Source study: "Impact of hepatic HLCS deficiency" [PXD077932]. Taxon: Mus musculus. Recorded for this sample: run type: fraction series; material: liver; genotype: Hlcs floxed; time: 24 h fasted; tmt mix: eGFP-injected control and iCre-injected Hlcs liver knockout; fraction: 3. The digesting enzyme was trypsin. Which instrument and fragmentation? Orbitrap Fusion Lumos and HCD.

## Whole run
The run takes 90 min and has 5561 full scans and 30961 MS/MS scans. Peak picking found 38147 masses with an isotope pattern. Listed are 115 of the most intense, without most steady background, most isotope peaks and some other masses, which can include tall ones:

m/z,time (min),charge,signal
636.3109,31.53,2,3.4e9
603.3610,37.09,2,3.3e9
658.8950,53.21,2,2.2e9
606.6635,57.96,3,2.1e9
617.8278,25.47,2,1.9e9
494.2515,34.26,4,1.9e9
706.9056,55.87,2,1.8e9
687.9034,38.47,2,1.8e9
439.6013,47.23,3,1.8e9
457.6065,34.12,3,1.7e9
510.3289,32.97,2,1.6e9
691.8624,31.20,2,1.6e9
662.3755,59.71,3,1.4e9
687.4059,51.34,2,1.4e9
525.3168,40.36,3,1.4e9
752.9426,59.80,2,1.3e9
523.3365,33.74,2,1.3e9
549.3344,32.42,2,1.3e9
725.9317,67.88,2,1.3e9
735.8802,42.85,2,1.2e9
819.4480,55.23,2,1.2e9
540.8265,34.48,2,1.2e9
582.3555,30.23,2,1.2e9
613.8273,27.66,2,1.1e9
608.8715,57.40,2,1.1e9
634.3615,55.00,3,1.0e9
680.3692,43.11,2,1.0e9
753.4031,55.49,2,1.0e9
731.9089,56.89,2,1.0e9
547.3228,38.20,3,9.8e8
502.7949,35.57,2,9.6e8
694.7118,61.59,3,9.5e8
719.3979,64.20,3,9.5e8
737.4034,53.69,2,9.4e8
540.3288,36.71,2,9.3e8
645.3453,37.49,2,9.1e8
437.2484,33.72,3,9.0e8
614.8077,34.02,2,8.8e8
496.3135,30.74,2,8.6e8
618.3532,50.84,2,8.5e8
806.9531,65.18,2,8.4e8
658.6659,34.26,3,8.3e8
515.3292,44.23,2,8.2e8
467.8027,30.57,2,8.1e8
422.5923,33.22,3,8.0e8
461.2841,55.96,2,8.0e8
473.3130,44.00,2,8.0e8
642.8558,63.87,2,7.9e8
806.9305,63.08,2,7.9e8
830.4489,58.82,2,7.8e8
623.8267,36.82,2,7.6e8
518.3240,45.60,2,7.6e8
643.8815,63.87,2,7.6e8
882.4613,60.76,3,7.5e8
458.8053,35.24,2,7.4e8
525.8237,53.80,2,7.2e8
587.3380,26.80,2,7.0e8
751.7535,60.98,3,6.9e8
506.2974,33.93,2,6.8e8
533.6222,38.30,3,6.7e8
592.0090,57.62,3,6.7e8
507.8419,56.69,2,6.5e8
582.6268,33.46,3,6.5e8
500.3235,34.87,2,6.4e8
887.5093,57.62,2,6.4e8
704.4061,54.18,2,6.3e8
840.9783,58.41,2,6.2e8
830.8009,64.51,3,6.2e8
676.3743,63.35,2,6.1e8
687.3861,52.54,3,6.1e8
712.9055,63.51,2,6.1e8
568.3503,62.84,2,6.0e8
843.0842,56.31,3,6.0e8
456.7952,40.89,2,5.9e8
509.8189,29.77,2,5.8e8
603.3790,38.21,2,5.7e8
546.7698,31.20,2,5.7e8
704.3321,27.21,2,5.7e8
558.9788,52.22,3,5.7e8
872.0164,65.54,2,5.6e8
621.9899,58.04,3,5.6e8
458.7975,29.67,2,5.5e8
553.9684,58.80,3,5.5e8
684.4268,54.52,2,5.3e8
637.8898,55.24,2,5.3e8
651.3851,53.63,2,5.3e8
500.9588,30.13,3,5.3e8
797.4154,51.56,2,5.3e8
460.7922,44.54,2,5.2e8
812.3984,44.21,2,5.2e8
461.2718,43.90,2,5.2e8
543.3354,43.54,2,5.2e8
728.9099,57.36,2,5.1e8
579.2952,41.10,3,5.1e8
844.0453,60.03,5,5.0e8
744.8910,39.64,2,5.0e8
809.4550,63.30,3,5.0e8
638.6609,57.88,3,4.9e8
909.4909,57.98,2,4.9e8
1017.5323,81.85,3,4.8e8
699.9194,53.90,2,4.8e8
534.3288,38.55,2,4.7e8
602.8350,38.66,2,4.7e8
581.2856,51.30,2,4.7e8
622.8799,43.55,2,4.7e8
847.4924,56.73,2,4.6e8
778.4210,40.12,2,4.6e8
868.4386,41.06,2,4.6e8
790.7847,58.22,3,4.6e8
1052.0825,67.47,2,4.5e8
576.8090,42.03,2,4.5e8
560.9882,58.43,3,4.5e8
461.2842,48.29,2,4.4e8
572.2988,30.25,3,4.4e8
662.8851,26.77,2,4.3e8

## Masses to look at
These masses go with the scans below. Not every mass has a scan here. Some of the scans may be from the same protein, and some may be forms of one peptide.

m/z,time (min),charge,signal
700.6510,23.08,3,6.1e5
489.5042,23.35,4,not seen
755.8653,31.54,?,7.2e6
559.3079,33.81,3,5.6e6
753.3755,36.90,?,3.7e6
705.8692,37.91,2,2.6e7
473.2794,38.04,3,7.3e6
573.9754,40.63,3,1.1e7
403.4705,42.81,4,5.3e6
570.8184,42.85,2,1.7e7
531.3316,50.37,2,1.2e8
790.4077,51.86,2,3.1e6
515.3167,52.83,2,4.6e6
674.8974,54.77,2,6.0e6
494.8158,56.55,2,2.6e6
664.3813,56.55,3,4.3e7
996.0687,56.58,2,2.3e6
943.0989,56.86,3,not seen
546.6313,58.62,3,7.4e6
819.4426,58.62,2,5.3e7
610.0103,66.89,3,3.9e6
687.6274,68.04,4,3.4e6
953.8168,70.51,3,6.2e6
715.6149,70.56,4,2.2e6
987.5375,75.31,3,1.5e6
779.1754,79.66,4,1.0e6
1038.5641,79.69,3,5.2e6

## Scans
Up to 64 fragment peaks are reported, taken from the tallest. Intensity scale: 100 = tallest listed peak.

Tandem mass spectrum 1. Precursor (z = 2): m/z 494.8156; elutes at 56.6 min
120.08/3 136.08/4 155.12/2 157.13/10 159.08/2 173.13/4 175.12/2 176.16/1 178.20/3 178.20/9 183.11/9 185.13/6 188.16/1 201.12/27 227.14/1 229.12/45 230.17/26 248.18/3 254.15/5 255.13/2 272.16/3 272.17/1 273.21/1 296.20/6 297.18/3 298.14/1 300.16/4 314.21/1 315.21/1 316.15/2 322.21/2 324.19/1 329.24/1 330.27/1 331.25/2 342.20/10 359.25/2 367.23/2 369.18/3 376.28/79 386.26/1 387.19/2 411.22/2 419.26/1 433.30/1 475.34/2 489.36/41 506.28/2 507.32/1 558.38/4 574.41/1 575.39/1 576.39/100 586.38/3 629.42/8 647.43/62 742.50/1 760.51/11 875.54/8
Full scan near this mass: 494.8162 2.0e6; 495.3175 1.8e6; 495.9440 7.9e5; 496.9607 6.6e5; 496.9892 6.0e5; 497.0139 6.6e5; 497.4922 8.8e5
Candidate sequences:
  LDLASLK[+229.1629] (confident, 99%)
Protein: Retinol dehydrogenase 13 (Rdh13, Q8CEE7)
Peak labels: y1 376.28, y2 489.36, y3 576.39, y4 647.43, y5 760.51, y6 875.54, b2 229.12, b3 342.20, y1-NH3 359.25, y3-H2O 558.38, y4-H2O 629.42, y4-H2O²⁺ 315.21, y5-H2O 742.50, b3-H2O 324.19, a2 201.12, a3 314.21, internal LA-CO 157.13, internal AS 159.08, internal LA 185.13, internal LAS-H2O 254.15, internal LAS 272.16, internal DLA 300.16, internal DLAS 387.19, tag ion 230.17

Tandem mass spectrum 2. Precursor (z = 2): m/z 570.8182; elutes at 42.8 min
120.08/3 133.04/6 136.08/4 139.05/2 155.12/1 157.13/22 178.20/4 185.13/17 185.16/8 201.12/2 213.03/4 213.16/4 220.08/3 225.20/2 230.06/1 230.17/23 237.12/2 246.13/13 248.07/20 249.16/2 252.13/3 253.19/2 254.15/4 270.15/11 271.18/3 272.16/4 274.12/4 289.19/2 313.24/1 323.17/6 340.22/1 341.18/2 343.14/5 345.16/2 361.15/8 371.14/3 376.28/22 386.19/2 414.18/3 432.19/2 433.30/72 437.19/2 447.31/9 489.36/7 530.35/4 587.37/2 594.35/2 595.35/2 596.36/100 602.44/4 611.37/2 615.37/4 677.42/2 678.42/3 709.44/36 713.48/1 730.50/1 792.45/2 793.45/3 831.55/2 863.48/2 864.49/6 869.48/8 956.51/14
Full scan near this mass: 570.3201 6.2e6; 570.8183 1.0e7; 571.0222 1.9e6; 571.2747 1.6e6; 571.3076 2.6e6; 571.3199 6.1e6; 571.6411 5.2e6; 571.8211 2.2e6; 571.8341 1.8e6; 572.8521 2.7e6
Candidate sequences:
  ALSC[+57.0215]LYGK[+229.1629] (confident, 99%)
Protein: Kynurenine--oxoglutarate transaminase 3 (Kyat3, Q71RI9)
Peak labels: y1 376.28, y2 433.30, y3 596.36, y4 709.44, y5 869.48, y6 956.51, b2 185.13, b3 272.16, b4 432.19, b3-H2O 254.15, b4-H2O 414.18, a2 157.13, internal LS 201.12, internal SC[+57.0215]-CO 220.08, internal SC[+57.0215]-H2O 230.06, internal C[+57.0215]L-CO 246.13, internal SC[+57.0215] 248.07, internal C[+57.0215]L 274.12, internal LSC[+57.0215]-H2O 343.14, internal LSC[+57.0215] 361.15, internal C[+57.0215]LY 437.19, imm C(cam) 133.04, imm Y 136.08, tag ion 230.17

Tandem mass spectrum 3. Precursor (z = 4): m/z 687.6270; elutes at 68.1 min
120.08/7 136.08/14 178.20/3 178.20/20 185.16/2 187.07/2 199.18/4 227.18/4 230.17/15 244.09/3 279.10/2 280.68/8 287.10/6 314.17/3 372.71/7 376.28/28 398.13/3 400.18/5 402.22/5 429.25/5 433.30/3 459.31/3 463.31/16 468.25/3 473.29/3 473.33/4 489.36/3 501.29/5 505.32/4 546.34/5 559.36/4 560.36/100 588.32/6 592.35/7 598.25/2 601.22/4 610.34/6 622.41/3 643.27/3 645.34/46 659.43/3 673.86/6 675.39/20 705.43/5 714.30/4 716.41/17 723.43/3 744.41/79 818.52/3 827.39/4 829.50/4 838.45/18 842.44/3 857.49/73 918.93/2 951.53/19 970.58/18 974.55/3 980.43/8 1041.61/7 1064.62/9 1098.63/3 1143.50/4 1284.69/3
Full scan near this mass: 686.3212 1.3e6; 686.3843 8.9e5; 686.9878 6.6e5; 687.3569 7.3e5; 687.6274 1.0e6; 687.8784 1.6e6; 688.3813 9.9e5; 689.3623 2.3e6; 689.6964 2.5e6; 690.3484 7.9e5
Candidate sequences:
  [+229.1629]-GDVSGVLIAGGEN[+0.9840]GNIILYDPSK[+229.1629] (leaning, 80%)
  [+229.1629]-GDVSGVLIAGGENGN[+0.9840]IILYDPSK[+229.1629] (doubtful, 10%)
Protein: Protein transport protein Sec31A (Sec31a, Q3UPL0)
Peak labels for the leading candidate: y1 376.28, y2 463.31, y3 560.36, y3²⁺ 280.68, y4 675.39, y5 838.45, y6 951.53, y7 1064.62, b2 402.22, b3 501.29, b4 588.32, b5 645.34, b6 744.41, b7 857.49, b8 970.58, b9 1041.61, b10 1098.63, b12 1284.69, a3 473.29, a6 716.41, a7 829.50, internal GE 187.07, internal LI-CO 199.18, internal LI 227.18, internal GGE 244.09, internal YD 279.10, internal N[+0.9840]GN 287.10, internal N[+0.9840]GNI 400.18, imm Y 136.08, tag ion 230.17

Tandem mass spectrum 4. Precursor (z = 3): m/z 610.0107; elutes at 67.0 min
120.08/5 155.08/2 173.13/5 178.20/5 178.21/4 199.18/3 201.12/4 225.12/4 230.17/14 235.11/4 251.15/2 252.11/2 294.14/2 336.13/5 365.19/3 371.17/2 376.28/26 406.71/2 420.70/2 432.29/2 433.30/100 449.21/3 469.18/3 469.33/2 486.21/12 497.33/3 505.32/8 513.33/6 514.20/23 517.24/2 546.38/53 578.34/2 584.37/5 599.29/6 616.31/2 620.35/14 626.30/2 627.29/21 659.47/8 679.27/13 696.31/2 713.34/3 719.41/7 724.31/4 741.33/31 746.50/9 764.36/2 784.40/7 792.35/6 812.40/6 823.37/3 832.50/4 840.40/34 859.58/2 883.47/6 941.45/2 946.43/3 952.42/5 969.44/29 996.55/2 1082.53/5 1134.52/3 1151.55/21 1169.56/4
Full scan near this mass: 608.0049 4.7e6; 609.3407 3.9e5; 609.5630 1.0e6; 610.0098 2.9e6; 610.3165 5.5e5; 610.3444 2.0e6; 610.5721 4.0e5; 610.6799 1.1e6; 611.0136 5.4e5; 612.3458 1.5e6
Candidate sequences:
  DFNHINVELSLLGK[+229.1629] (confident, 99%)
Protein: Large ribosomal subunit protein uL6 (Rpl9, P51410)
Peak labels: y1 376.28, y2 433.30, y3 546.38, y4 659.47, y5 746.50, y6 859.58, b4 514.20, b5 627.29, b6 741.33, b6²⁺ 371.17, b7 840.40, b7²⁺ 420.70, b8 969.44, b9 1082.53, b10 1169.56, b6-NH3 724.31, b7-NH3 823.37, b8-NH3 952.42, b10-H2O 1151.55, a2 235.11, a4 486.21, a5 599.29, a6 713.34, a7 812.40, a8 941.45, internal LS-CO 173.13, internal LS 201.12, internal HI 251.15, internal NH 252.11, internal NHI 365.19, imm F 120.08, tag ion 230.17

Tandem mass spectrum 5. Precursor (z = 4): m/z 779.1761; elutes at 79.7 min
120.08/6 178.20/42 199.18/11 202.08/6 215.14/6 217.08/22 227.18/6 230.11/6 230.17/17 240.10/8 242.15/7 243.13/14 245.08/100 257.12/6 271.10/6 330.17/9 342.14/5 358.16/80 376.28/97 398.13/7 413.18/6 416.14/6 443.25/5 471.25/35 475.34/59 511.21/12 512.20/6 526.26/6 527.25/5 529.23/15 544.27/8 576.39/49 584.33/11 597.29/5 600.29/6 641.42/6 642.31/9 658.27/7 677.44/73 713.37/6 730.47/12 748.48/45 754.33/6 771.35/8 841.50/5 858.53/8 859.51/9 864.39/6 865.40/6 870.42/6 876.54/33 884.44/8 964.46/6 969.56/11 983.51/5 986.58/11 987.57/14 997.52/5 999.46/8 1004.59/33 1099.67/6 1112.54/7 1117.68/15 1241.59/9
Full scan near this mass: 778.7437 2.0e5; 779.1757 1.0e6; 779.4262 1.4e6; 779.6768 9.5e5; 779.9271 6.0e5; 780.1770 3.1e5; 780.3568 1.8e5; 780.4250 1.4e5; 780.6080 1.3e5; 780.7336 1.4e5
Candidate sequences:
  DELILEGNDIELVSNSAALIQQATTVK[+229.1629] (confident, 99%)
Protein: Large ribosomal subunit protein uL6 (Rpl9, P51410)
Peak labels: y1 376.28, y2 475.34, y3 576.39, y4 677.44, y5 748.48, y6 876.54, y7 1004.59, y8 1117.68, b2 245.08, b3 358.16, b4 471.25, b5 584.33, b6 713.37, b8 884.44, b9 999.46, b10 1112.54, b11 1241.59, y5-H2O 730.47, y6-H2O 858.53, y6-NH3 859.51, y7-H2O 986.58, y7-NH3 987.57, y8-H2O 1099.67, a2 217.08, a3 330.17, a4 443.25, internal LI-CO 199.18, internal SN 202.08, internal EL-CO 215.14, internal LI 227.18, internal SAA 230.11, internal IQ 242.15, internal EL 243.13, internal QQ 257.12, internal EGND 416.14, tag ion 230.17

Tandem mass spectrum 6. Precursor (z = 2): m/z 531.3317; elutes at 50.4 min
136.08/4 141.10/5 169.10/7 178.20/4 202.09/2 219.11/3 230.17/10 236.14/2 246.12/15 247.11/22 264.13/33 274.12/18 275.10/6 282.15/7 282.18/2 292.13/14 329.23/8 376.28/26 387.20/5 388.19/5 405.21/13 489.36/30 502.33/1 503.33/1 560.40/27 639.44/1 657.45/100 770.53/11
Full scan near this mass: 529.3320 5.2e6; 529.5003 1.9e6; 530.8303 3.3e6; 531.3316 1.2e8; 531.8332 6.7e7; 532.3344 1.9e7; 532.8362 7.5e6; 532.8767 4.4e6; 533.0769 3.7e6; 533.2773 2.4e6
Candidate sequences:
  QYLPALK[+229.1629] (confident, 99%)
Protein: Fibrinogen alpha chain (Fga, E9PV24)
Peak labels: y1 376.28, y2 489.36, y3 560.40, y4 657.45, y4²⁺ 329.23, y5 770.53, b2 292.13, b3 405.21, y4-H2O 639.44, b2-H2O 274.12, b2-NH3 275.10, b3-H2O 387.20, b3-NH3 388.19, a2 264.13, internal PA-CO 141.10, internal PA 169.10, internal LPA 282.18, imm Y 136.08, tag ion 230.17

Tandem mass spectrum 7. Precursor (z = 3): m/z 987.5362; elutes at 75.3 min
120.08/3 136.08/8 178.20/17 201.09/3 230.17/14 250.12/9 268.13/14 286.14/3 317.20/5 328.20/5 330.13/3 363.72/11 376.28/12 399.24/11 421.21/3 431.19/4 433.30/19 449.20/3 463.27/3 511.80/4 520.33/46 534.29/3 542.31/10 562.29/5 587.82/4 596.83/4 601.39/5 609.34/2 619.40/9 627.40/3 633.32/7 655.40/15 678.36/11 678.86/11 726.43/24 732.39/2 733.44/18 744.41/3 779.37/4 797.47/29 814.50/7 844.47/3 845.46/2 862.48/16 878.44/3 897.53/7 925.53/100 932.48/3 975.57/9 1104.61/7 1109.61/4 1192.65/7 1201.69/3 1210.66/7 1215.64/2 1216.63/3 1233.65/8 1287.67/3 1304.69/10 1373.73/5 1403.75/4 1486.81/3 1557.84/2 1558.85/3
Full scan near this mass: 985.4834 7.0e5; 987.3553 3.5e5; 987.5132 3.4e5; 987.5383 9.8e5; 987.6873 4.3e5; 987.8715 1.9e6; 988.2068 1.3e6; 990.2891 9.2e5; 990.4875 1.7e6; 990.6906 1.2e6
Candidate sequences:
  [+229.1629]-SPQLAAQPSTYLAVAEELENVSGK[+229.1629] (confident, 99%)
Protein: Retinol dehydrogenase 13 (Rdh13, Q8CEE7)
Peak labels: y1 376.28, y2 433.30, y3 520.33, y4 619.40, y5 733.44, y6 862.48, y7 975.57, y8 1104.61, y9 1233.65, y10 1304.69, y11 1403.75, b1 317.20, b3 542.31, b4 655.40, b5 726.43, b6 797.47, b7 925.53, b9 1109.61, b10 1210.66, b11 1373.73, b12 1486.81, b13 1557.84, y4-H2O 601.39, y6-H2O 844.47, y6-NH3 845.46, y9-H2O 1215.64, y9-NH3 1216.63, y10-NH3 1287.67, b10-H2O 1192.65, a4 627.40, a7 897.53, internal AE 201.09, internal PST-H2O 268.13, internal PST 286.14, internal AEE 330.13, internal PSTY 449.20, internal PSTYL 562.29, internal PQLAAQ 609.34, internal PSTYLA 633.32, imm Y 136.08, tag ion 230.17, b13 iso1 1558.85

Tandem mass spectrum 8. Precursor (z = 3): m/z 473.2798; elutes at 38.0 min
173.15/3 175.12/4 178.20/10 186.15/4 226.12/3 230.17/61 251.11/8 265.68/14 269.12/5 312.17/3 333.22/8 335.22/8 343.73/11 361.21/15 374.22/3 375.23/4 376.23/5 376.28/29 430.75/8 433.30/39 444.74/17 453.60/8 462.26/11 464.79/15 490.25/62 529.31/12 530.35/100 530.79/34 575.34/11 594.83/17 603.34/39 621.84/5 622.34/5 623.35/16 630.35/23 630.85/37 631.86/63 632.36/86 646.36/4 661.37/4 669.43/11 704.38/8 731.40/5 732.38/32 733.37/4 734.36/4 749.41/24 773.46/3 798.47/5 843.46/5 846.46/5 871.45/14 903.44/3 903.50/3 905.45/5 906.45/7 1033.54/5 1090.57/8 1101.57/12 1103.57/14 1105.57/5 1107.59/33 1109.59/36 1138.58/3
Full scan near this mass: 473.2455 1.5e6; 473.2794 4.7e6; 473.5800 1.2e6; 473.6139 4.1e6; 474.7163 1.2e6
Candidate sequences:
  [+229.1629]-MELERPGK[+229.1629] (confident, 99%)
Protein: Fibrinogen alpha chain (Fga, E9PV24)
Peak labels: y1 376.28, y2 433.30, y3 530.35, y3²⁺ 265.68, y4²⁺ 343.73, y6²⁺ 464.79, y7²⁺ 529.31, b1 361.21, b2 490.25, b3 603.34, b4 732.38, b5²⁺ 444.74, y4-NH3 669.43, y4-NH3²⁺ 335.22, y5-NH3 798.47, b5-NH3 871.45, a1 333.22, a2 462.26, a3 575.34, a4 704.38, tag ion 230.17

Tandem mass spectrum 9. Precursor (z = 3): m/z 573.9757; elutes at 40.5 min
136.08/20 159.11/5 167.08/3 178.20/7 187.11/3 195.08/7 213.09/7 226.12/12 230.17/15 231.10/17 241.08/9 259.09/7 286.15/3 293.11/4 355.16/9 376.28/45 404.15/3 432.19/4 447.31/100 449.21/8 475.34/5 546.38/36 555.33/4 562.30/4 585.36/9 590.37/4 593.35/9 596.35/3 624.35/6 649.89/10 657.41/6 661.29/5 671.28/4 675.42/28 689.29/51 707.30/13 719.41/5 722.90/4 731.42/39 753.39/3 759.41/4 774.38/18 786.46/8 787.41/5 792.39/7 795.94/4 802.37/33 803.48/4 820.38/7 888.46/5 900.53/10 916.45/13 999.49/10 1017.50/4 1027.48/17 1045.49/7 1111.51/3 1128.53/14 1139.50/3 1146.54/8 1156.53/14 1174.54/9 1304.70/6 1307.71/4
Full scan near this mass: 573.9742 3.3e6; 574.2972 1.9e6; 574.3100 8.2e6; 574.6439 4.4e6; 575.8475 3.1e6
Candidate sequences:
  EEYERLPQEVAK[+229.1629] (confident, 99%)
Protein: Deoxynucleoside triphosphate triphosphohydrolase SAMHD1 (Samhd1, Q60710)
Peak labels: y1 376.28, y2 447.31, y3 546.38, y4 675.42, y5 803.48, y6 900.53, y8²⁺ 585.36, y9²⁺ 649.89, y10²⁺ 731.42, y11²⁺ 795.94, b2 259.09, b5 707.30, b6 820.38, b8 1045.49, b9 1174.54, y4-H2O 657.41, y5-NH3 786.46, y10-NH3²⁺ 722.90, b2-H2O 241.08, b3-H2O 404.15, b5-H2O 689.29, b6-H2O 802.37, b8-H2O 1027.48, b9-H2O 1156.53, a2 231.10, a6 792.39, a8 1017.50, a9 1146.54, internal PQ 226.12, internal ER 286.15, internal EY 293.11, internal PQE 355.16, internal YER 449.21, internal YERL 562.30, imm Y 136.08, tag ion 230.17

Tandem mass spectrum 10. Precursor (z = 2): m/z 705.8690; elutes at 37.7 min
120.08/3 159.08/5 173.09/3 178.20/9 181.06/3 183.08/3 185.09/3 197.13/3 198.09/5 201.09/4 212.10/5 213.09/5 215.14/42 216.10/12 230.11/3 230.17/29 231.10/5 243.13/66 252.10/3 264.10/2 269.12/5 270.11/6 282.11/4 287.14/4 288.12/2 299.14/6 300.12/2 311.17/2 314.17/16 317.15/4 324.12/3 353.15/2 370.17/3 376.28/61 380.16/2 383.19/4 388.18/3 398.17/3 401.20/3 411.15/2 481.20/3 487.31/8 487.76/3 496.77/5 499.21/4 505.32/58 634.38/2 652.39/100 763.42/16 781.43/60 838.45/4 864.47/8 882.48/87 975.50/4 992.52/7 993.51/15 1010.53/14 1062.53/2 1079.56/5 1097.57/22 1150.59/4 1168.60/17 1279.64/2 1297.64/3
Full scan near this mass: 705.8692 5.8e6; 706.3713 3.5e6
Candidate sequences:
  IEASQTEFEK[+229.1629] (confident, 99%)
Protein: Protein transport protein Sec31A (Sec31a, Q3UPL0)
Peak labels: y1 376.28, y2 505.32, y3 652.39, y4 781.43, y5 882.48, y6 1010.53, y7 1097.57, y8 1168.60, y9 1297.64, b2 243.13, b3 314.17, b4 401.20, y2-H2O 487.31, y3-H2O 634.38, y4-H2O 763.42, y5-H2O 864.47, y6-H2O 992.52, y6-NH3 993.51, y6-H2O²⁺ 496.77, y7-H2O 1079.56, y8-H2O 1150.59, y9-H2O 1279.64, b4-H2O 383.19, a2 215.14, internal AS 159.08, internal EA-CO 173.09, internal EA-H2O 183.08, internal SQ-H2O 198.09, internal EA 201.09, internal QT-H2O 212.10, internal TE-H2O 213.09, internal SQ 216.10, internal QT 230.11, internal TE 231.10, internal ASQ-H2O 269.12, internal EAS-H2O 270.11, internal ASQ 287.14, internal EAS 288.12, internal SQT-H2O 299.14, internal SQT 317.15, internal ASQT 388.18, imm F 120.08, tag ion 230.17

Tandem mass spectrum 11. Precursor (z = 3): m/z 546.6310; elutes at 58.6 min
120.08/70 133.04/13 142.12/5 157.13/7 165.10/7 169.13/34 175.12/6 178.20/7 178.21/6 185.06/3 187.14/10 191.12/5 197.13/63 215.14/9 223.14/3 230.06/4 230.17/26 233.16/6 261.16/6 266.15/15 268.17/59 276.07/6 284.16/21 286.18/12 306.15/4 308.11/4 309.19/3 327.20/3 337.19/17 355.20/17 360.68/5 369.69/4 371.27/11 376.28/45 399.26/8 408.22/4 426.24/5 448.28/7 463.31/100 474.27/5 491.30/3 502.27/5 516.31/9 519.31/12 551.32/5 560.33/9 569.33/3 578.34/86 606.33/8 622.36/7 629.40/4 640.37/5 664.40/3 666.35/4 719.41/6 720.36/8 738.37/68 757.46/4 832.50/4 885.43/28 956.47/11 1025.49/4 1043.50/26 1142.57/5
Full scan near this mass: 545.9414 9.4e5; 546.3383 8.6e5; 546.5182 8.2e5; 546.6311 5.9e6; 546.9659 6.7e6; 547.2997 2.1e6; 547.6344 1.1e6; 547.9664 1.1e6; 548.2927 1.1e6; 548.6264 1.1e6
Candidate sequences:
  LTAIPVSAFC[+57.0215]DSK[+229.1629] (confident, 99%)
Protein: Kynurenine--oxoglutarate transaminase 3 (Kyat3, Q71RI9)
Peak labels: y1 376.28, y2 463.31, y3 578.34, y4 738.37, y4²⁺ 369.69, y5 885.43, y6 956.47, y7 1043.50, y8 1142.57, b2 215.14, b3 286.18, b4 399.26, y3-H2O 560.33, y4-H2O 720.36, y4-H2O²⁺ 360.68, y7-H2O 1025.49, b2-H2O 197.13, b3-H2O 268.17, b7-H2O 664.40, a2 187.14, a4 371.27, internal PVS-H2O 266.15, internal C[+57.0215]D 276.07, internal PVS 284.16, internal SAF 306.15, internal FC[+57.0215] 308.11, internal PVSA 355.20, internal PVSAF 502.27, imm F 120.08, imm C(cam) 133.04, tag ion 230.17

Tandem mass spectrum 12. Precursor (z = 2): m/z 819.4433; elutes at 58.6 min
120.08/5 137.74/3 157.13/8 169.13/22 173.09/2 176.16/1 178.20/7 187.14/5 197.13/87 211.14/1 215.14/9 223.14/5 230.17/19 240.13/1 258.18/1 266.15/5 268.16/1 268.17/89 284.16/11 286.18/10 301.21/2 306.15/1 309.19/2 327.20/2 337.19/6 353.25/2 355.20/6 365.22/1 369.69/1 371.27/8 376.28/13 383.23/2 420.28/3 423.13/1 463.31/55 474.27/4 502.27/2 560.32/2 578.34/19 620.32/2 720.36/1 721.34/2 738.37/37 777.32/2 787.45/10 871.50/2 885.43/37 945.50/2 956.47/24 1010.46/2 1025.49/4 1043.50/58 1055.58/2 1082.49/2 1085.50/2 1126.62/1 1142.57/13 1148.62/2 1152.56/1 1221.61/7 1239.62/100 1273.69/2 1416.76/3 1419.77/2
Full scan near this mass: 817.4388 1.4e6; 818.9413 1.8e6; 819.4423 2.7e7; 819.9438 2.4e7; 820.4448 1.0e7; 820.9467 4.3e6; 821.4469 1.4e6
Same neutral mass as scan 11, in a different charge state and at about the same time. Shared peaks include scan 11's y1, y2, y3, y4, y5, y6, y7 and y8.
Candidate sequences:
  LTAIPVSAFC[+57.0215]DSK[+229.1629] (confident, 99%)
Protein: Kynurenine--oxoglutarate transaminase 3 (Kyat3, Q71RI9)
Peak labels: y1 376.28, y2 463.31, y3 578.34, y4 738.37, y5 885.43, y6 956.47, y7 1043.50, y8 1142.57, y9 1239.62, y9²⁺ 620.32, b2 215.14, b3 286.18, y3-H2O 560.32, y4-H2O 720.36, y4-NH3 721.34, y7-H2O 1025.49, y9-H2O 1221.61, b2-H2O 197.13, b3-H2O 268.17, a2 187.14, a3 258.18, internal TA 173.09, internal IP 211.14, internal PVS-H2O 266.15, internal PVS 284.16, internal SAF 306.15, internal PVSA 355.20, internal TAIP 383.23, internal FC[+57.0215]D 423.13, internal PVSAF 502.27, imm F 120.08, tag ion 230.17

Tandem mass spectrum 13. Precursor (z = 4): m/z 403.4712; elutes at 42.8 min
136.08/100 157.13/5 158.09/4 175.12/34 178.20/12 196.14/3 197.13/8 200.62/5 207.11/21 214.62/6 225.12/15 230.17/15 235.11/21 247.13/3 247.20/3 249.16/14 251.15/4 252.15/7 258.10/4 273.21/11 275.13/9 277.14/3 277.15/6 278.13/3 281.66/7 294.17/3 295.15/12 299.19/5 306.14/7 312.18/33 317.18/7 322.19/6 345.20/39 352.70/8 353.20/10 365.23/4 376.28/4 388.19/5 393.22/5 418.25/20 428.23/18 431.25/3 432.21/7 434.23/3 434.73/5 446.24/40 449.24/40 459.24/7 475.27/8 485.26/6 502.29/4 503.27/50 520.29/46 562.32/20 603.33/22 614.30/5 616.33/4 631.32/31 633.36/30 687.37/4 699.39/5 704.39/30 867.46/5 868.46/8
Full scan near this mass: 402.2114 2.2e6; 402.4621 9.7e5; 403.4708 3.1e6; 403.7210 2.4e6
Candidate sequences:
  [+229.1629]-DTGQLYAALHHR (confident, 99%)
Protein: Ran-binding protein 3 (Ranbp3, Q9CT10)
Peak labels: y1 175.12, y2 312.18, y3 449.24, y3²⁺ 225.12, y4 562.32, y4²⁺ 281.66, y5 633.36, y5²⁺ 317.18, y6 704.39, y6²⁺ 352.70, y7 867.46, y7²⁺ 434.23, b1 345.20, b2 446.24, b3 503.27, b4 631.32, y1-NH3 158.09, y2-H2O 294.17, y2-NH3 295.15, y3-NH3 432.21, y5-NH3 616.33, y6-NH3 687.37, b2-H2O 428.23, b3-H2O 485.26, b4-NH3 614.30, a2 418.25, a3 475.27, a4 603.33, internal YA-CO 207.11, internal YA 235.11, internal HH-CO 247.13, internal LY-CO 249.16, internal LH 251.15, internal HH 275.13, internal LY 277.15, internal YAA 306.14, internal ALH 322.19, internal AALH 393.22, imm Y 136.08, tag ion 230.17

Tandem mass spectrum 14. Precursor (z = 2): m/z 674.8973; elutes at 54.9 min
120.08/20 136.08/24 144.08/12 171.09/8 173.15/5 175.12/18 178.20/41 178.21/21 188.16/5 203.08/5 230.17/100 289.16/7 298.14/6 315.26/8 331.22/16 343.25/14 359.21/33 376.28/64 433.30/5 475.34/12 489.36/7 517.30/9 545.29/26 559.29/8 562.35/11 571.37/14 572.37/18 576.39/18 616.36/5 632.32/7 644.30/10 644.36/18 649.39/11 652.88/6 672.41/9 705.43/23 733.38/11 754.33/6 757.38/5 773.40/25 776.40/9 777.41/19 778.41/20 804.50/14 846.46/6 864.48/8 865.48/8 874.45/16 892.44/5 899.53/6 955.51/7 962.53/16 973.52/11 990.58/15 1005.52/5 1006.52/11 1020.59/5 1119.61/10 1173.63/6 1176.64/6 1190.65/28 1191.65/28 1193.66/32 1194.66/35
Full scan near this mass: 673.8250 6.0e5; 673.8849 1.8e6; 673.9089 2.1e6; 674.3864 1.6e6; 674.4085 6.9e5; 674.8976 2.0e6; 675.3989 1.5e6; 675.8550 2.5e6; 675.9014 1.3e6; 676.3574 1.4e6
Candidate sequences:
  [+229.1629]-EWVETVK[+229.1629] (confident, 99%)
Protein: Nicotinamide/nicotinic acid mononucleotide adenylyltransferase 1 (Nmnat1, Q9EPA7)
Peak labels: y1 376.28, y2 475.34, y3 576.39, y4 705.43, y5 804.50, y6 990.58, b1 359.21, b2 545.29, b3 644.36, b4 773.40, b5 874.45, b6 973.52, b6-H2O 955.51, a1 331.22, a2 517.30, a3 616.36, a5 846.46, tag ion 230.17

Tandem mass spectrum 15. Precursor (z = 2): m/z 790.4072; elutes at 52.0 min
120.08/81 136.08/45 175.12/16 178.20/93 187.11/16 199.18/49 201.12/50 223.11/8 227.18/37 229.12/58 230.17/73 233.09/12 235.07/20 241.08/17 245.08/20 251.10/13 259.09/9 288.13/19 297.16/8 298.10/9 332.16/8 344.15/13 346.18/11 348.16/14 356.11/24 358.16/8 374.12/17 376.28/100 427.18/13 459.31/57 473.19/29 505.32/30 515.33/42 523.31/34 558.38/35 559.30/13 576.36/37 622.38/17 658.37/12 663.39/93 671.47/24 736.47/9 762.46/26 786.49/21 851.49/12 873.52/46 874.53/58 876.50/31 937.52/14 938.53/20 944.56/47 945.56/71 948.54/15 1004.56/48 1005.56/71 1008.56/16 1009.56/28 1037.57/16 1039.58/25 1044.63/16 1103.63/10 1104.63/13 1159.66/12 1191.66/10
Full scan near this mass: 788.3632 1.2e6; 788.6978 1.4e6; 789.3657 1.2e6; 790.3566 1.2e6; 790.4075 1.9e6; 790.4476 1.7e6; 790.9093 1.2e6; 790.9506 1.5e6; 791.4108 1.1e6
Candidate sequences:
  VEEDVASDLVM[+15.9949]K[+229.1629] (confident, 99%)
Protein: UDP-glucose:glycoprotein glucosyltransferase 1 (Uggt1, Q6P5E4)
Peak labels: y1 376.28, y2 523.31, y3 622.38, y6 937.52, y7 1008.56, b2 229.12, b3 358.16, b4 473.19, y2-CH4SO 459.31, y3-CH4SO 558.38, y4-CH4SO 671.47, y5-CH4SO 786.49, y6-CH4SO 873.52, y7-CH4SO 944.56, a2 201.12, tag ion 230.17

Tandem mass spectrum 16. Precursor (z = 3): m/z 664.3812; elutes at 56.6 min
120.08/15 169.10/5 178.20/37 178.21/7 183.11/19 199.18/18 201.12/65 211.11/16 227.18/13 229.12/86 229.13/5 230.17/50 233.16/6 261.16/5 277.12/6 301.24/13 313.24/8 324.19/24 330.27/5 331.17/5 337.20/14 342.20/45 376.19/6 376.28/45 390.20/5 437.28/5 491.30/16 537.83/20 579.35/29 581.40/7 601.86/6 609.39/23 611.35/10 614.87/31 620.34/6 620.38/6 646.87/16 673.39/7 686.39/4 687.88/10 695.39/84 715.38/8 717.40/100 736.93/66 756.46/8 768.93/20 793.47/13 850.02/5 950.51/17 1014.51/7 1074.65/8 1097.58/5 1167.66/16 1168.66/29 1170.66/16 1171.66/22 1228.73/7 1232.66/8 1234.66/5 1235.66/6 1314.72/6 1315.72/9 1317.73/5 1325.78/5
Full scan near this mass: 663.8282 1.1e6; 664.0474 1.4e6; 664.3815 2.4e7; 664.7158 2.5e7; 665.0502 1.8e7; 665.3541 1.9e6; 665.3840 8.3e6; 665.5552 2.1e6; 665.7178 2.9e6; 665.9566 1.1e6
Candidate sequences:
  EVLLFPAM[+15.9949]K[+229.1629]PEDK[+229.1629] (confident, 99%)
Protein: Lysine--tRNA ligase (Kars1, Q99MN1)
Peak labels: y1 376.28, y2 491.30, y3 620.34, y4 717.40, y5 1074.65, y5²⁺ 537.83, y6²⁺ 611.35, y7²⁺ 646.87, y8²⁺ 695.39, y9²⁺ 768.93, b2 229.12, b3 342.20, y6-CH4SO²⁺ 579.35, y7-CH4SO 1228.73, y7-CH4SO²⁺ 614.87, y8-CH4SO 1325.78, y9-CH4SO²⁺ 736.93, b2-H2O 211.11, b3-H2O 324.19, b4-H2O 437.28, a2 201.12, internal PA 169.10, internal LL-CO 199.18, internal LL 227.18, internal LF-CO 233.16, internal LF 261.16, internal PAM[+15.9949]K[+229.1629] 673.39, imm F 120.08, tag ion 230.17

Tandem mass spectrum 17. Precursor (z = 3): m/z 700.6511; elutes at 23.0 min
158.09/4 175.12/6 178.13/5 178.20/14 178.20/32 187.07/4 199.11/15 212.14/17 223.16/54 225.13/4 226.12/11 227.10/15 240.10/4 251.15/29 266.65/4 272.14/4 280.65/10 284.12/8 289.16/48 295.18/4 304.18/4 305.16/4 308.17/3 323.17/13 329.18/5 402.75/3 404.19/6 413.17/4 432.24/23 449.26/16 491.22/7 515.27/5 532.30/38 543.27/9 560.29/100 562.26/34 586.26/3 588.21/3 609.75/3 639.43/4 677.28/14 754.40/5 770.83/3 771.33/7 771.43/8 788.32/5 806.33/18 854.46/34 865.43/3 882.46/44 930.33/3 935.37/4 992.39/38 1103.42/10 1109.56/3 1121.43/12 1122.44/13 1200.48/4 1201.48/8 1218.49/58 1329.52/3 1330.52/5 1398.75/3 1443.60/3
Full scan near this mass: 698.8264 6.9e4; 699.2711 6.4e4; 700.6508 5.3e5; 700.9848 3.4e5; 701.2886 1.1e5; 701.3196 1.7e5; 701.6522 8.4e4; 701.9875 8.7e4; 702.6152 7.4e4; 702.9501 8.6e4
Candidate sequences:
  RFQQPPQPEGEEDASDGGR (confident, 99%)
Protein: RNA cytosine C(5)-methyltransferase NSUN2 (Nsun2, Q1HFZ0)
Peak labels: y1 175.12, y3 289.16, y4 404.19, y5 491.22, y6 562.26, y7 677.28, y8 806.33, y9 935.37, y10 992.39, y11 1121.43, y12 1218.49, y12²⁺ 609.75, y14 1443.60, y15²⁺ 770.83, b2 304.18, b3 432.24, b4 560.29, b4²⁺ 280.65, b5²⁺ 329.18, b6 754.40, b7 882.46, y1-NH3 158.09, y3-NH3 272.14, y8-H2O 788.32, y11-H2O 1103.42, y12-H2O 1200.48, y13-NH3 1329.52, b4-NH3 543.27, b7-NH3 865.43, a4 532.30, a7 854.46, internal EG 187.07, internal PE-CO 199.11, internal QP 226.12, internal PE 227.10, internal PEG 284.12, internal QPP 323.17, internal PEGE 413.17, y11 iso1 1122.44, y13-NH3 iso1 1330.52

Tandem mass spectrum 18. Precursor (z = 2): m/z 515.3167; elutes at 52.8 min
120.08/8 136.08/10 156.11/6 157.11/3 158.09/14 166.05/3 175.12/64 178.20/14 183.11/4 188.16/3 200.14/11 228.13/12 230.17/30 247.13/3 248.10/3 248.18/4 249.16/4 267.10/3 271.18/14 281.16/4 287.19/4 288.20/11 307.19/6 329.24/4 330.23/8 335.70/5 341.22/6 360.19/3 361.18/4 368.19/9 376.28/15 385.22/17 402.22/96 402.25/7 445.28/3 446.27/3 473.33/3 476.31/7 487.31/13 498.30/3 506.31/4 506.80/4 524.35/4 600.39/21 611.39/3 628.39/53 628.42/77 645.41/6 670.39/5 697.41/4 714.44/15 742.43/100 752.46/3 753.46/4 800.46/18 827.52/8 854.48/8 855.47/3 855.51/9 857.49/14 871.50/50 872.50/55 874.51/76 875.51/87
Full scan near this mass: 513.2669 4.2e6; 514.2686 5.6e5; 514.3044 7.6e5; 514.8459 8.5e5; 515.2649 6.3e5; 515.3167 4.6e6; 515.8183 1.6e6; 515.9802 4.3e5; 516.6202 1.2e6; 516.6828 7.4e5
Candidate sequences:
  [+229.1629]-GDLINLR (fairly confident, 90%)
Protein: Ecto-ADP-ribosyltransferase 4 (Art4, Q9CRA0)
Peak labels: y1 175.12, y2 288.20, y3 402.25, y5 628.42, b1 287.19, b2 402.22, b4 628.39, b5 742.43, b6 855.51, y1-H2O 157.11, y1-NH3 158.09, y2-NH3 271.18, y3-NH3 385.22, y4-NH3 498.30, y5-NH3 611.39, a3 487.31, a4 600.39, a5 714.44, a6 827.52, parent-H2O²⁺ 506.31, parent-NH3²⁺ 506.80, internal IN-CO 200.14, internal IN 228.13, internal LIN 341.22, tag ion 230.17

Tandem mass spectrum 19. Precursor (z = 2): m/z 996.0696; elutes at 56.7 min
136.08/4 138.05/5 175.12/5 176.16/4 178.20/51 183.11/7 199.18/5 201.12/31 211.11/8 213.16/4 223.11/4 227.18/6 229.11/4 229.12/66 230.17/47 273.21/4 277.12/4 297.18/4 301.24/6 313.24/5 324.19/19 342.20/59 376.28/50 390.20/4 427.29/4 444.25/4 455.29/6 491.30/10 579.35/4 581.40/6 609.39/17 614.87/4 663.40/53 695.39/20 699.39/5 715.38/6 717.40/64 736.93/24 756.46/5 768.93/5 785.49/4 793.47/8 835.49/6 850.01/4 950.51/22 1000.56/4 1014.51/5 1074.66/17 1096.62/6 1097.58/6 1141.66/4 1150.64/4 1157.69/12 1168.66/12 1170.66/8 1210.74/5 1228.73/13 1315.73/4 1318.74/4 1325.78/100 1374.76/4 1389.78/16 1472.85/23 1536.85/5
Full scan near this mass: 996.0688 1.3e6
The same neutral mass as scan 16, in a different charge state and at about the same time. Shared peaks include that scan's b2, b3, y1, y2, y4, y5, y8²⁺ and y9²⁺.
Candidate sequences:
  EVLLFPAM[+15.9949]K[+229.1629]PEDK[+229.1629] (confident, 98%)
Protein: Lysine--tRNA ligase (Kars1, Q99MN1)
Peak labels: y1 376.28, y2 491.30, y4 717.40, y5 1074.66, y8 1389.78, y8²⁺ 695.39, y9 1536.85, y9²⁺ 768.93, b2 229.12, b3 342.20, b4 455.29, y4-H2O 699.39, y6-CH4SO 1157.69, y7-CH4SO 1228.73, y8-CH4SO 1325.78, y8-CH4SO²⁺ 663.40, y9-CH4SO 1472.85, y9-CH4SO²⁺ 736.93, b2-H2O 211.11, b3-H2O 324.19, b9-CH4SO 1210.74, a2 201.12, a4 427.29, internal LL-CO 199.18, internal VL 213.16, internal LL 227.18, tag ion 230.17

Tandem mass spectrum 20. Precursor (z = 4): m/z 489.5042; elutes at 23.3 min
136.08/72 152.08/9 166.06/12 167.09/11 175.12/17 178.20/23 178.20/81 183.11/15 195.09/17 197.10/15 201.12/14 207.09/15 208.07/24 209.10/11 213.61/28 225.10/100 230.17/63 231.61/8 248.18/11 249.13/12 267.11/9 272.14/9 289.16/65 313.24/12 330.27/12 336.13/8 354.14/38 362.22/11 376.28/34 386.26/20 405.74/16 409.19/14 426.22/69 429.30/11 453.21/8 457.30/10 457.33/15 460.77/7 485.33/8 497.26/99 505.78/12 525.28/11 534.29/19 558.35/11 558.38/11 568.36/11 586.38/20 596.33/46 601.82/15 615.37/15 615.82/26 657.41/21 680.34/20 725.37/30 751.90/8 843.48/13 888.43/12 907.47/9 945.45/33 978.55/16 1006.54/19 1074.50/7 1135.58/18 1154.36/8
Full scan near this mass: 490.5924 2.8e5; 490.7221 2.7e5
Candidate sequences:
  SHEVK[+229.1629]AEGYEVAHGGR (confident, 99%)
Protein: Serine/threonine-protein phosphatase 5 (Ppp5c, Q60676)
Peak labels: y1 175.12, y3 289.16, y4 426.22, y4²⁺ 213.61, y5 497.26, y5²⁺ 249.13, y6 596.33, y7 725.37, y8 888.43, y9 945.45, y10 1074.50, y12²⁺ 751.90, b2 225.10, b3 354.14, b4 453.21, b5²⁺ 405.74, b7²⁺ 505.78, b8²⁺ 534.29, b9²⁺ 615.82, b10²⁺ 680.34, y3-NH3 272.14, y4-NH3 409.19, b2-H2O 207.09, b3-H2O 336.13, b8-H2O²⁺ 525.28, a2 197.10, internal HG-CO 167.09, internal HG 195.09, internal AH 209.10, internal HE 267.11, internal K[+229.1629]A 429.30, internal VK[+229.1629] 457.33, internal K[+229.1629]AE 558.35, internal EVK[+229.1629]-H2O 568.36, internal EVK[+229.1629] 586.38, internal K[+229.1629]AEG 615.37, internal EVK[+229.1629]A 657.41, imm Y 136.08, tag ion 230.17

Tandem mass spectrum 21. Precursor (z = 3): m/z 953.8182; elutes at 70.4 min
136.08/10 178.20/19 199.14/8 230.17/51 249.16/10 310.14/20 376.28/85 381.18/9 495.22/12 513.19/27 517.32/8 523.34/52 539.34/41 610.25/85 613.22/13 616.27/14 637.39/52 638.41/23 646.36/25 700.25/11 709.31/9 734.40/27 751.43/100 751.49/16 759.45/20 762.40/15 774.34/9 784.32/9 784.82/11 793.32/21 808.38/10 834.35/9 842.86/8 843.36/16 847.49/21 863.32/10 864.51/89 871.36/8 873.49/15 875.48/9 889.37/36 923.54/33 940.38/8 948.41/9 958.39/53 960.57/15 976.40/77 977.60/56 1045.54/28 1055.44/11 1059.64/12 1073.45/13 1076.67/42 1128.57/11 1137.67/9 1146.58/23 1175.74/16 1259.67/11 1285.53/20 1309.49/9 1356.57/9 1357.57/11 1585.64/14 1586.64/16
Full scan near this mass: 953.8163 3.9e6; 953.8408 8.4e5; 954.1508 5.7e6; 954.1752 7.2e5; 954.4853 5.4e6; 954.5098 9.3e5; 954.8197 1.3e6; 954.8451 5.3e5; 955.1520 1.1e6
Candidate sequences:
  IYSHDGTDSPPDANDVVVILNNFK[+229.1629] (confident, 99%)
Protein: UDP-glucose:glycoprotein glucosyltransferase 1 (Uggt1, Q6P5E4)
Peak labels: y1 376.28, y2 523.34, y3 637.39, y4 751.43, y5 864.51, y6 977.60, y7 1076.67, y8 1175.74, b5 616.27, b7 774.34, b8 889.37, b9 976.40, b10 1073.45, b12 1285.53, b13 1356.57, b15 1585.64, b15²⁺ 793.32, b16²⁺ 842.86, y4-NH3 734.40, y5-NH3 847.49, y6-NH3 960.57, y7-NH3 1059.64, b8-H2O 871.36, b9-H2O 958.39, b10-H2O 1055.44, b15-H2O²⁺ 784.32, b15-NH3²⁺ 784.82, a2 249.16, a9 948.41, internal VV 199.14, internal PPD 310.14, internal PPDA 381.18, internal PPDAN 495.22, internal PDAND 513.19, internal PPDAND 610.25, imm Y 136.08, tag ion 230.17, b13 iso1 1357.57, b15 iso1 1586.64

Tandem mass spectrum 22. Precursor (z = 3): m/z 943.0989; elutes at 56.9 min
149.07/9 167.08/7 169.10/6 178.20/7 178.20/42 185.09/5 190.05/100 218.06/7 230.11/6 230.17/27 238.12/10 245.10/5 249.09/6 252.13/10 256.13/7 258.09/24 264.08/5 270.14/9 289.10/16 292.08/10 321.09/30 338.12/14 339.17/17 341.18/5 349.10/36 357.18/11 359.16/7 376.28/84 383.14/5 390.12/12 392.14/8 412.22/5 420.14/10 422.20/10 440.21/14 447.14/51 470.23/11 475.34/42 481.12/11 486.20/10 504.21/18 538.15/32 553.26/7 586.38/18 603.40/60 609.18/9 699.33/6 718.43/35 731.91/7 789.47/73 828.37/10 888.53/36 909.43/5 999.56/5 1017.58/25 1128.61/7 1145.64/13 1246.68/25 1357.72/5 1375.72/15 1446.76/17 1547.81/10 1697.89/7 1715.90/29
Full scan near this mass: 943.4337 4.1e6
Candidate sequences:
  [+42.0106]-M[+15.9949]MC[+57.0215]GAPSATM[+15.9949]PATAETQEVADQVK[+229.1629] (fairly confident, 95%)
Protein: Cystatin-B (Cstb, Q62426)
Peak labels: y1 376.28, y2 475.34, y3 603.40, y4 718.43, y5 789.47, y6 888.53, y7 1017.58, y8 1145.64, y9 1246.68, y10 1375.72, y11 1446.76, y12 1547.81, y14 1715.90, b1 190.05, b2 321.09, b3 481.12, b4 538.15, b5 609.18, y3-NH3 586.38, y7-H2O 999.56, y8-NH3 1128.61, y10-H2O 1357.72, y14-H2O 1697.89, internal PS-H2O 167.08, internal AP 169.10, internal PS 185.09, internal C[+57.0215]G 218.06, internal TQ 230.11, internal APS-H2O 238.12, internal M[+15.9949]P 245.10, internal TM[+15.9949] 249.09, internal PAT-H2O 252.13, internal APS 256.13, internal MC[+57.0215]-CO 264.08, internal PAT 270.14, internal C[+57.0215]GA 289.10, internal MC[+57.0215] 292.08, internal QEV-H2O 339.17, internal PATA 341.18, internal MC[+57.0215]G 349.10, internal QEV 357.18, internal ETQ 359.16, internal MC[+57.0215]GA 420.14, internal PATAE 470.23, internal PSATM[+15.9949] 504.21, tag ion 230.17

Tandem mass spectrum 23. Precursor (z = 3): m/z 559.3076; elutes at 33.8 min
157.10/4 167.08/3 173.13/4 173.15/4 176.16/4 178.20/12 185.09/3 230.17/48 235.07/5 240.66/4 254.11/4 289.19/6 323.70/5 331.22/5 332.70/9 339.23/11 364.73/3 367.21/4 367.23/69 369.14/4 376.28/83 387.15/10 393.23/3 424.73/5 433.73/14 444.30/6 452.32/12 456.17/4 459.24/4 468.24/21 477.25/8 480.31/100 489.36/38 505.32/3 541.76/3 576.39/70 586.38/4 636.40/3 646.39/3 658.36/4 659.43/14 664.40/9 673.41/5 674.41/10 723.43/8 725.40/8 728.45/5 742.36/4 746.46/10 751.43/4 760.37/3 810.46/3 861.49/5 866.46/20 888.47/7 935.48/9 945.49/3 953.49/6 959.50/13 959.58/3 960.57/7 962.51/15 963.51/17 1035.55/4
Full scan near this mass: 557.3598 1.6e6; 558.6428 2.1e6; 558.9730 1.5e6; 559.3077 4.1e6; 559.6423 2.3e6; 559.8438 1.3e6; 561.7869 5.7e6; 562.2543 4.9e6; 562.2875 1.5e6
Candidate sequences:
  [+229.1629]-HLPSSDSM[+15.9949]SLK[+229.1629] (confident, 99%)
Protein: Signal recognition particle subunit SRP72 (Srp72, F8VQC1)
Peak labels: y1 376.28, y2 489.36, y3 576.39, y4 723.43, y5 810.46, b1 367.23, b2 480.31, b2²⁺ 240.66, b3²⁺ 289.19, b4 664.40, b4²⁺ 332.70, b5 751.43, b6 866.46, b6²⁺ 433.73, b7 953.49, b7²⁺ 477.25, y4-CH4SO 659.43, y5-CH4SO 746.46, y6-CH4SO 861.49, y8-CH4SO 1035.55, b4-H2O 646.39, b4-H2O²⁺ 323.70, b5-H2O²⁺ 367.21, b6-H2O²⁺ 424.73, b7-H2O 935.48, b7-H2O²⁺ 468.24, b8-H2O²⁺ 541.76, a1 339.23, a2 452.32, a4 636.40, internal PS-CO 157.10, internal PS-H2O 167.08, internal PS 185.09, internal SM[+15.9949] 235.07, internal PSSD 387.15, tag ion 230.17

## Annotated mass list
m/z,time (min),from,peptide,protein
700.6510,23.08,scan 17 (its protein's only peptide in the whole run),RFQQPPQPEGEEDASDGGR,Nsun2 (rests on one peptide)
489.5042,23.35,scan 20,SHEVK[+229.1629]AEGYEVAHGGR,Ppp5c
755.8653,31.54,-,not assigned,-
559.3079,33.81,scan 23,[+229.1629]-HLPSSDSM[+15.9949]SLK[+229.1629],Srp72
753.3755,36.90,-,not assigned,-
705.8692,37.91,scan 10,IEASQTEFEK[+229.1629],Sec31a
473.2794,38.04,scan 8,[+229.1629]-MELERPGK[+229.1629],Fga
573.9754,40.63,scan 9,EEYERLPQEVAK[+229.1629],Samhd1
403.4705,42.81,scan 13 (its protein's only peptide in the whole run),[+229.1629]-DTGQLYAALHHR,Ranbp3 (rests on one peptide)
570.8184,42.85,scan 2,ALSC[+57.0215]LYGK[+229.1629],Kyat3
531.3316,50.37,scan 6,QYLPALK[+229.1629],Fga
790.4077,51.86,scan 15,VEEDVASDLVM[+15.9949]K[+229.1629],Uggt1
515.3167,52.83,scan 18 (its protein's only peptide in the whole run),[+229.1629]-GDLINLR,Art4 (rests on one peptide)
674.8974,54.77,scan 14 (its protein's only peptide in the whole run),[+229.1629]-EWVETVK[+229.1629],Nmnat1 (rests on one peptide)
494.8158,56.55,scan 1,LDLASLK[+229.1629],Rdh13
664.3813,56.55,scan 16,EVLLFPAM[+15.9949]K[+229.1629]PEDK[+229.1629],Kars1
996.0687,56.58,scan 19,EVLLFPAM[+15.9949]K[+229.1629]PEDK[+229.1629],Kars1
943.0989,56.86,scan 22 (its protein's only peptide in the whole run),[+42.0106]-M[+15.9949]MC[+57.0215]GAPSATM[+15.9949]PATAETQEVADQVK[+229.1629],Cstb (rests on one peptide)
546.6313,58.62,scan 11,LTAIPVSAFC[+57.0215]DSK[+229.1629],Kyat3
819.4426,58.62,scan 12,LTAIPVSAFC[+57.0215]DSK[+229.1629],Kyat3
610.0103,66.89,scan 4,DFNHINVELSLLGK[+229.1629],Rpl9
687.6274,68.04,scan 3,[+229.1629]-GDVSGVLIAGGEN[+0.9840]GNIILYDPSK[+229.1629] (uncertain),Sec31a
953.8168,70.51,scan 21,IYSHDGTDSPPDANDVVVILNNFK[+229.1629],Uggt1
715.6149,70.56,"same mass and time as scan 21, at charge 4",IYSHDGTDSPPDANDVVVILNNFK[+229.1629],Uggt1
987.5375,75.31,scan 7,[+229.1629]-SPQLAAQPSTYLAVAEELENVSGK[+229.1629],Rdh13
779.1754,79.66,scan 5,DELILEGNDIELVSNSAALIQQATTVK[+229.1629],Rpl9
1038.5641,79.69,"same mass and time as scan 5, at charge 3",DELILEGNDIELVSNSAALIQQATTVK[+229.1629],Rpl9

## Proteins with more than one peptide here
- Scans 1 and 7: 2 peptides of Retinol dehydrogenase 13 (Rdh13, Q8CEE7). These scans cover residues 96-102 and 263-286 of its 334 residues.
- Scans 2, 11 and 12: 2 peptides of Kynurenine--oxoglutarate transaminase 3 (Kyat3, Q71RI9). These scans cover residues 110-117 and 408-420 of its 455 residues.
- Scans 3 and 10: 2 peptides of Protein transport protein Sec31A (Sec31a, Q3UPL0). These scans cover residues 83-105 and 461-470 of its 1230 residues.
- Scans 4 and 5: 2 peptides of Large ribosomal subunit protein uL6 (Rpl9, P51410). These scans cover residues 37-50 and 142-168 of its 192 residues.
- Scans 6 and 8: 2 peptides of Fibrinogen alpha chain (Fga, E9PV24). These scans cover residues 220-226 and 260-267 of its 789 residues.
- Scans 15 and 21: 2 peptides of UDP-glucose:glycoprotein glucosyltransferase 1 (Uggt1, Q6P5E4). These scans cover residues 938-949 and 1178-1201 of its 1551 residues.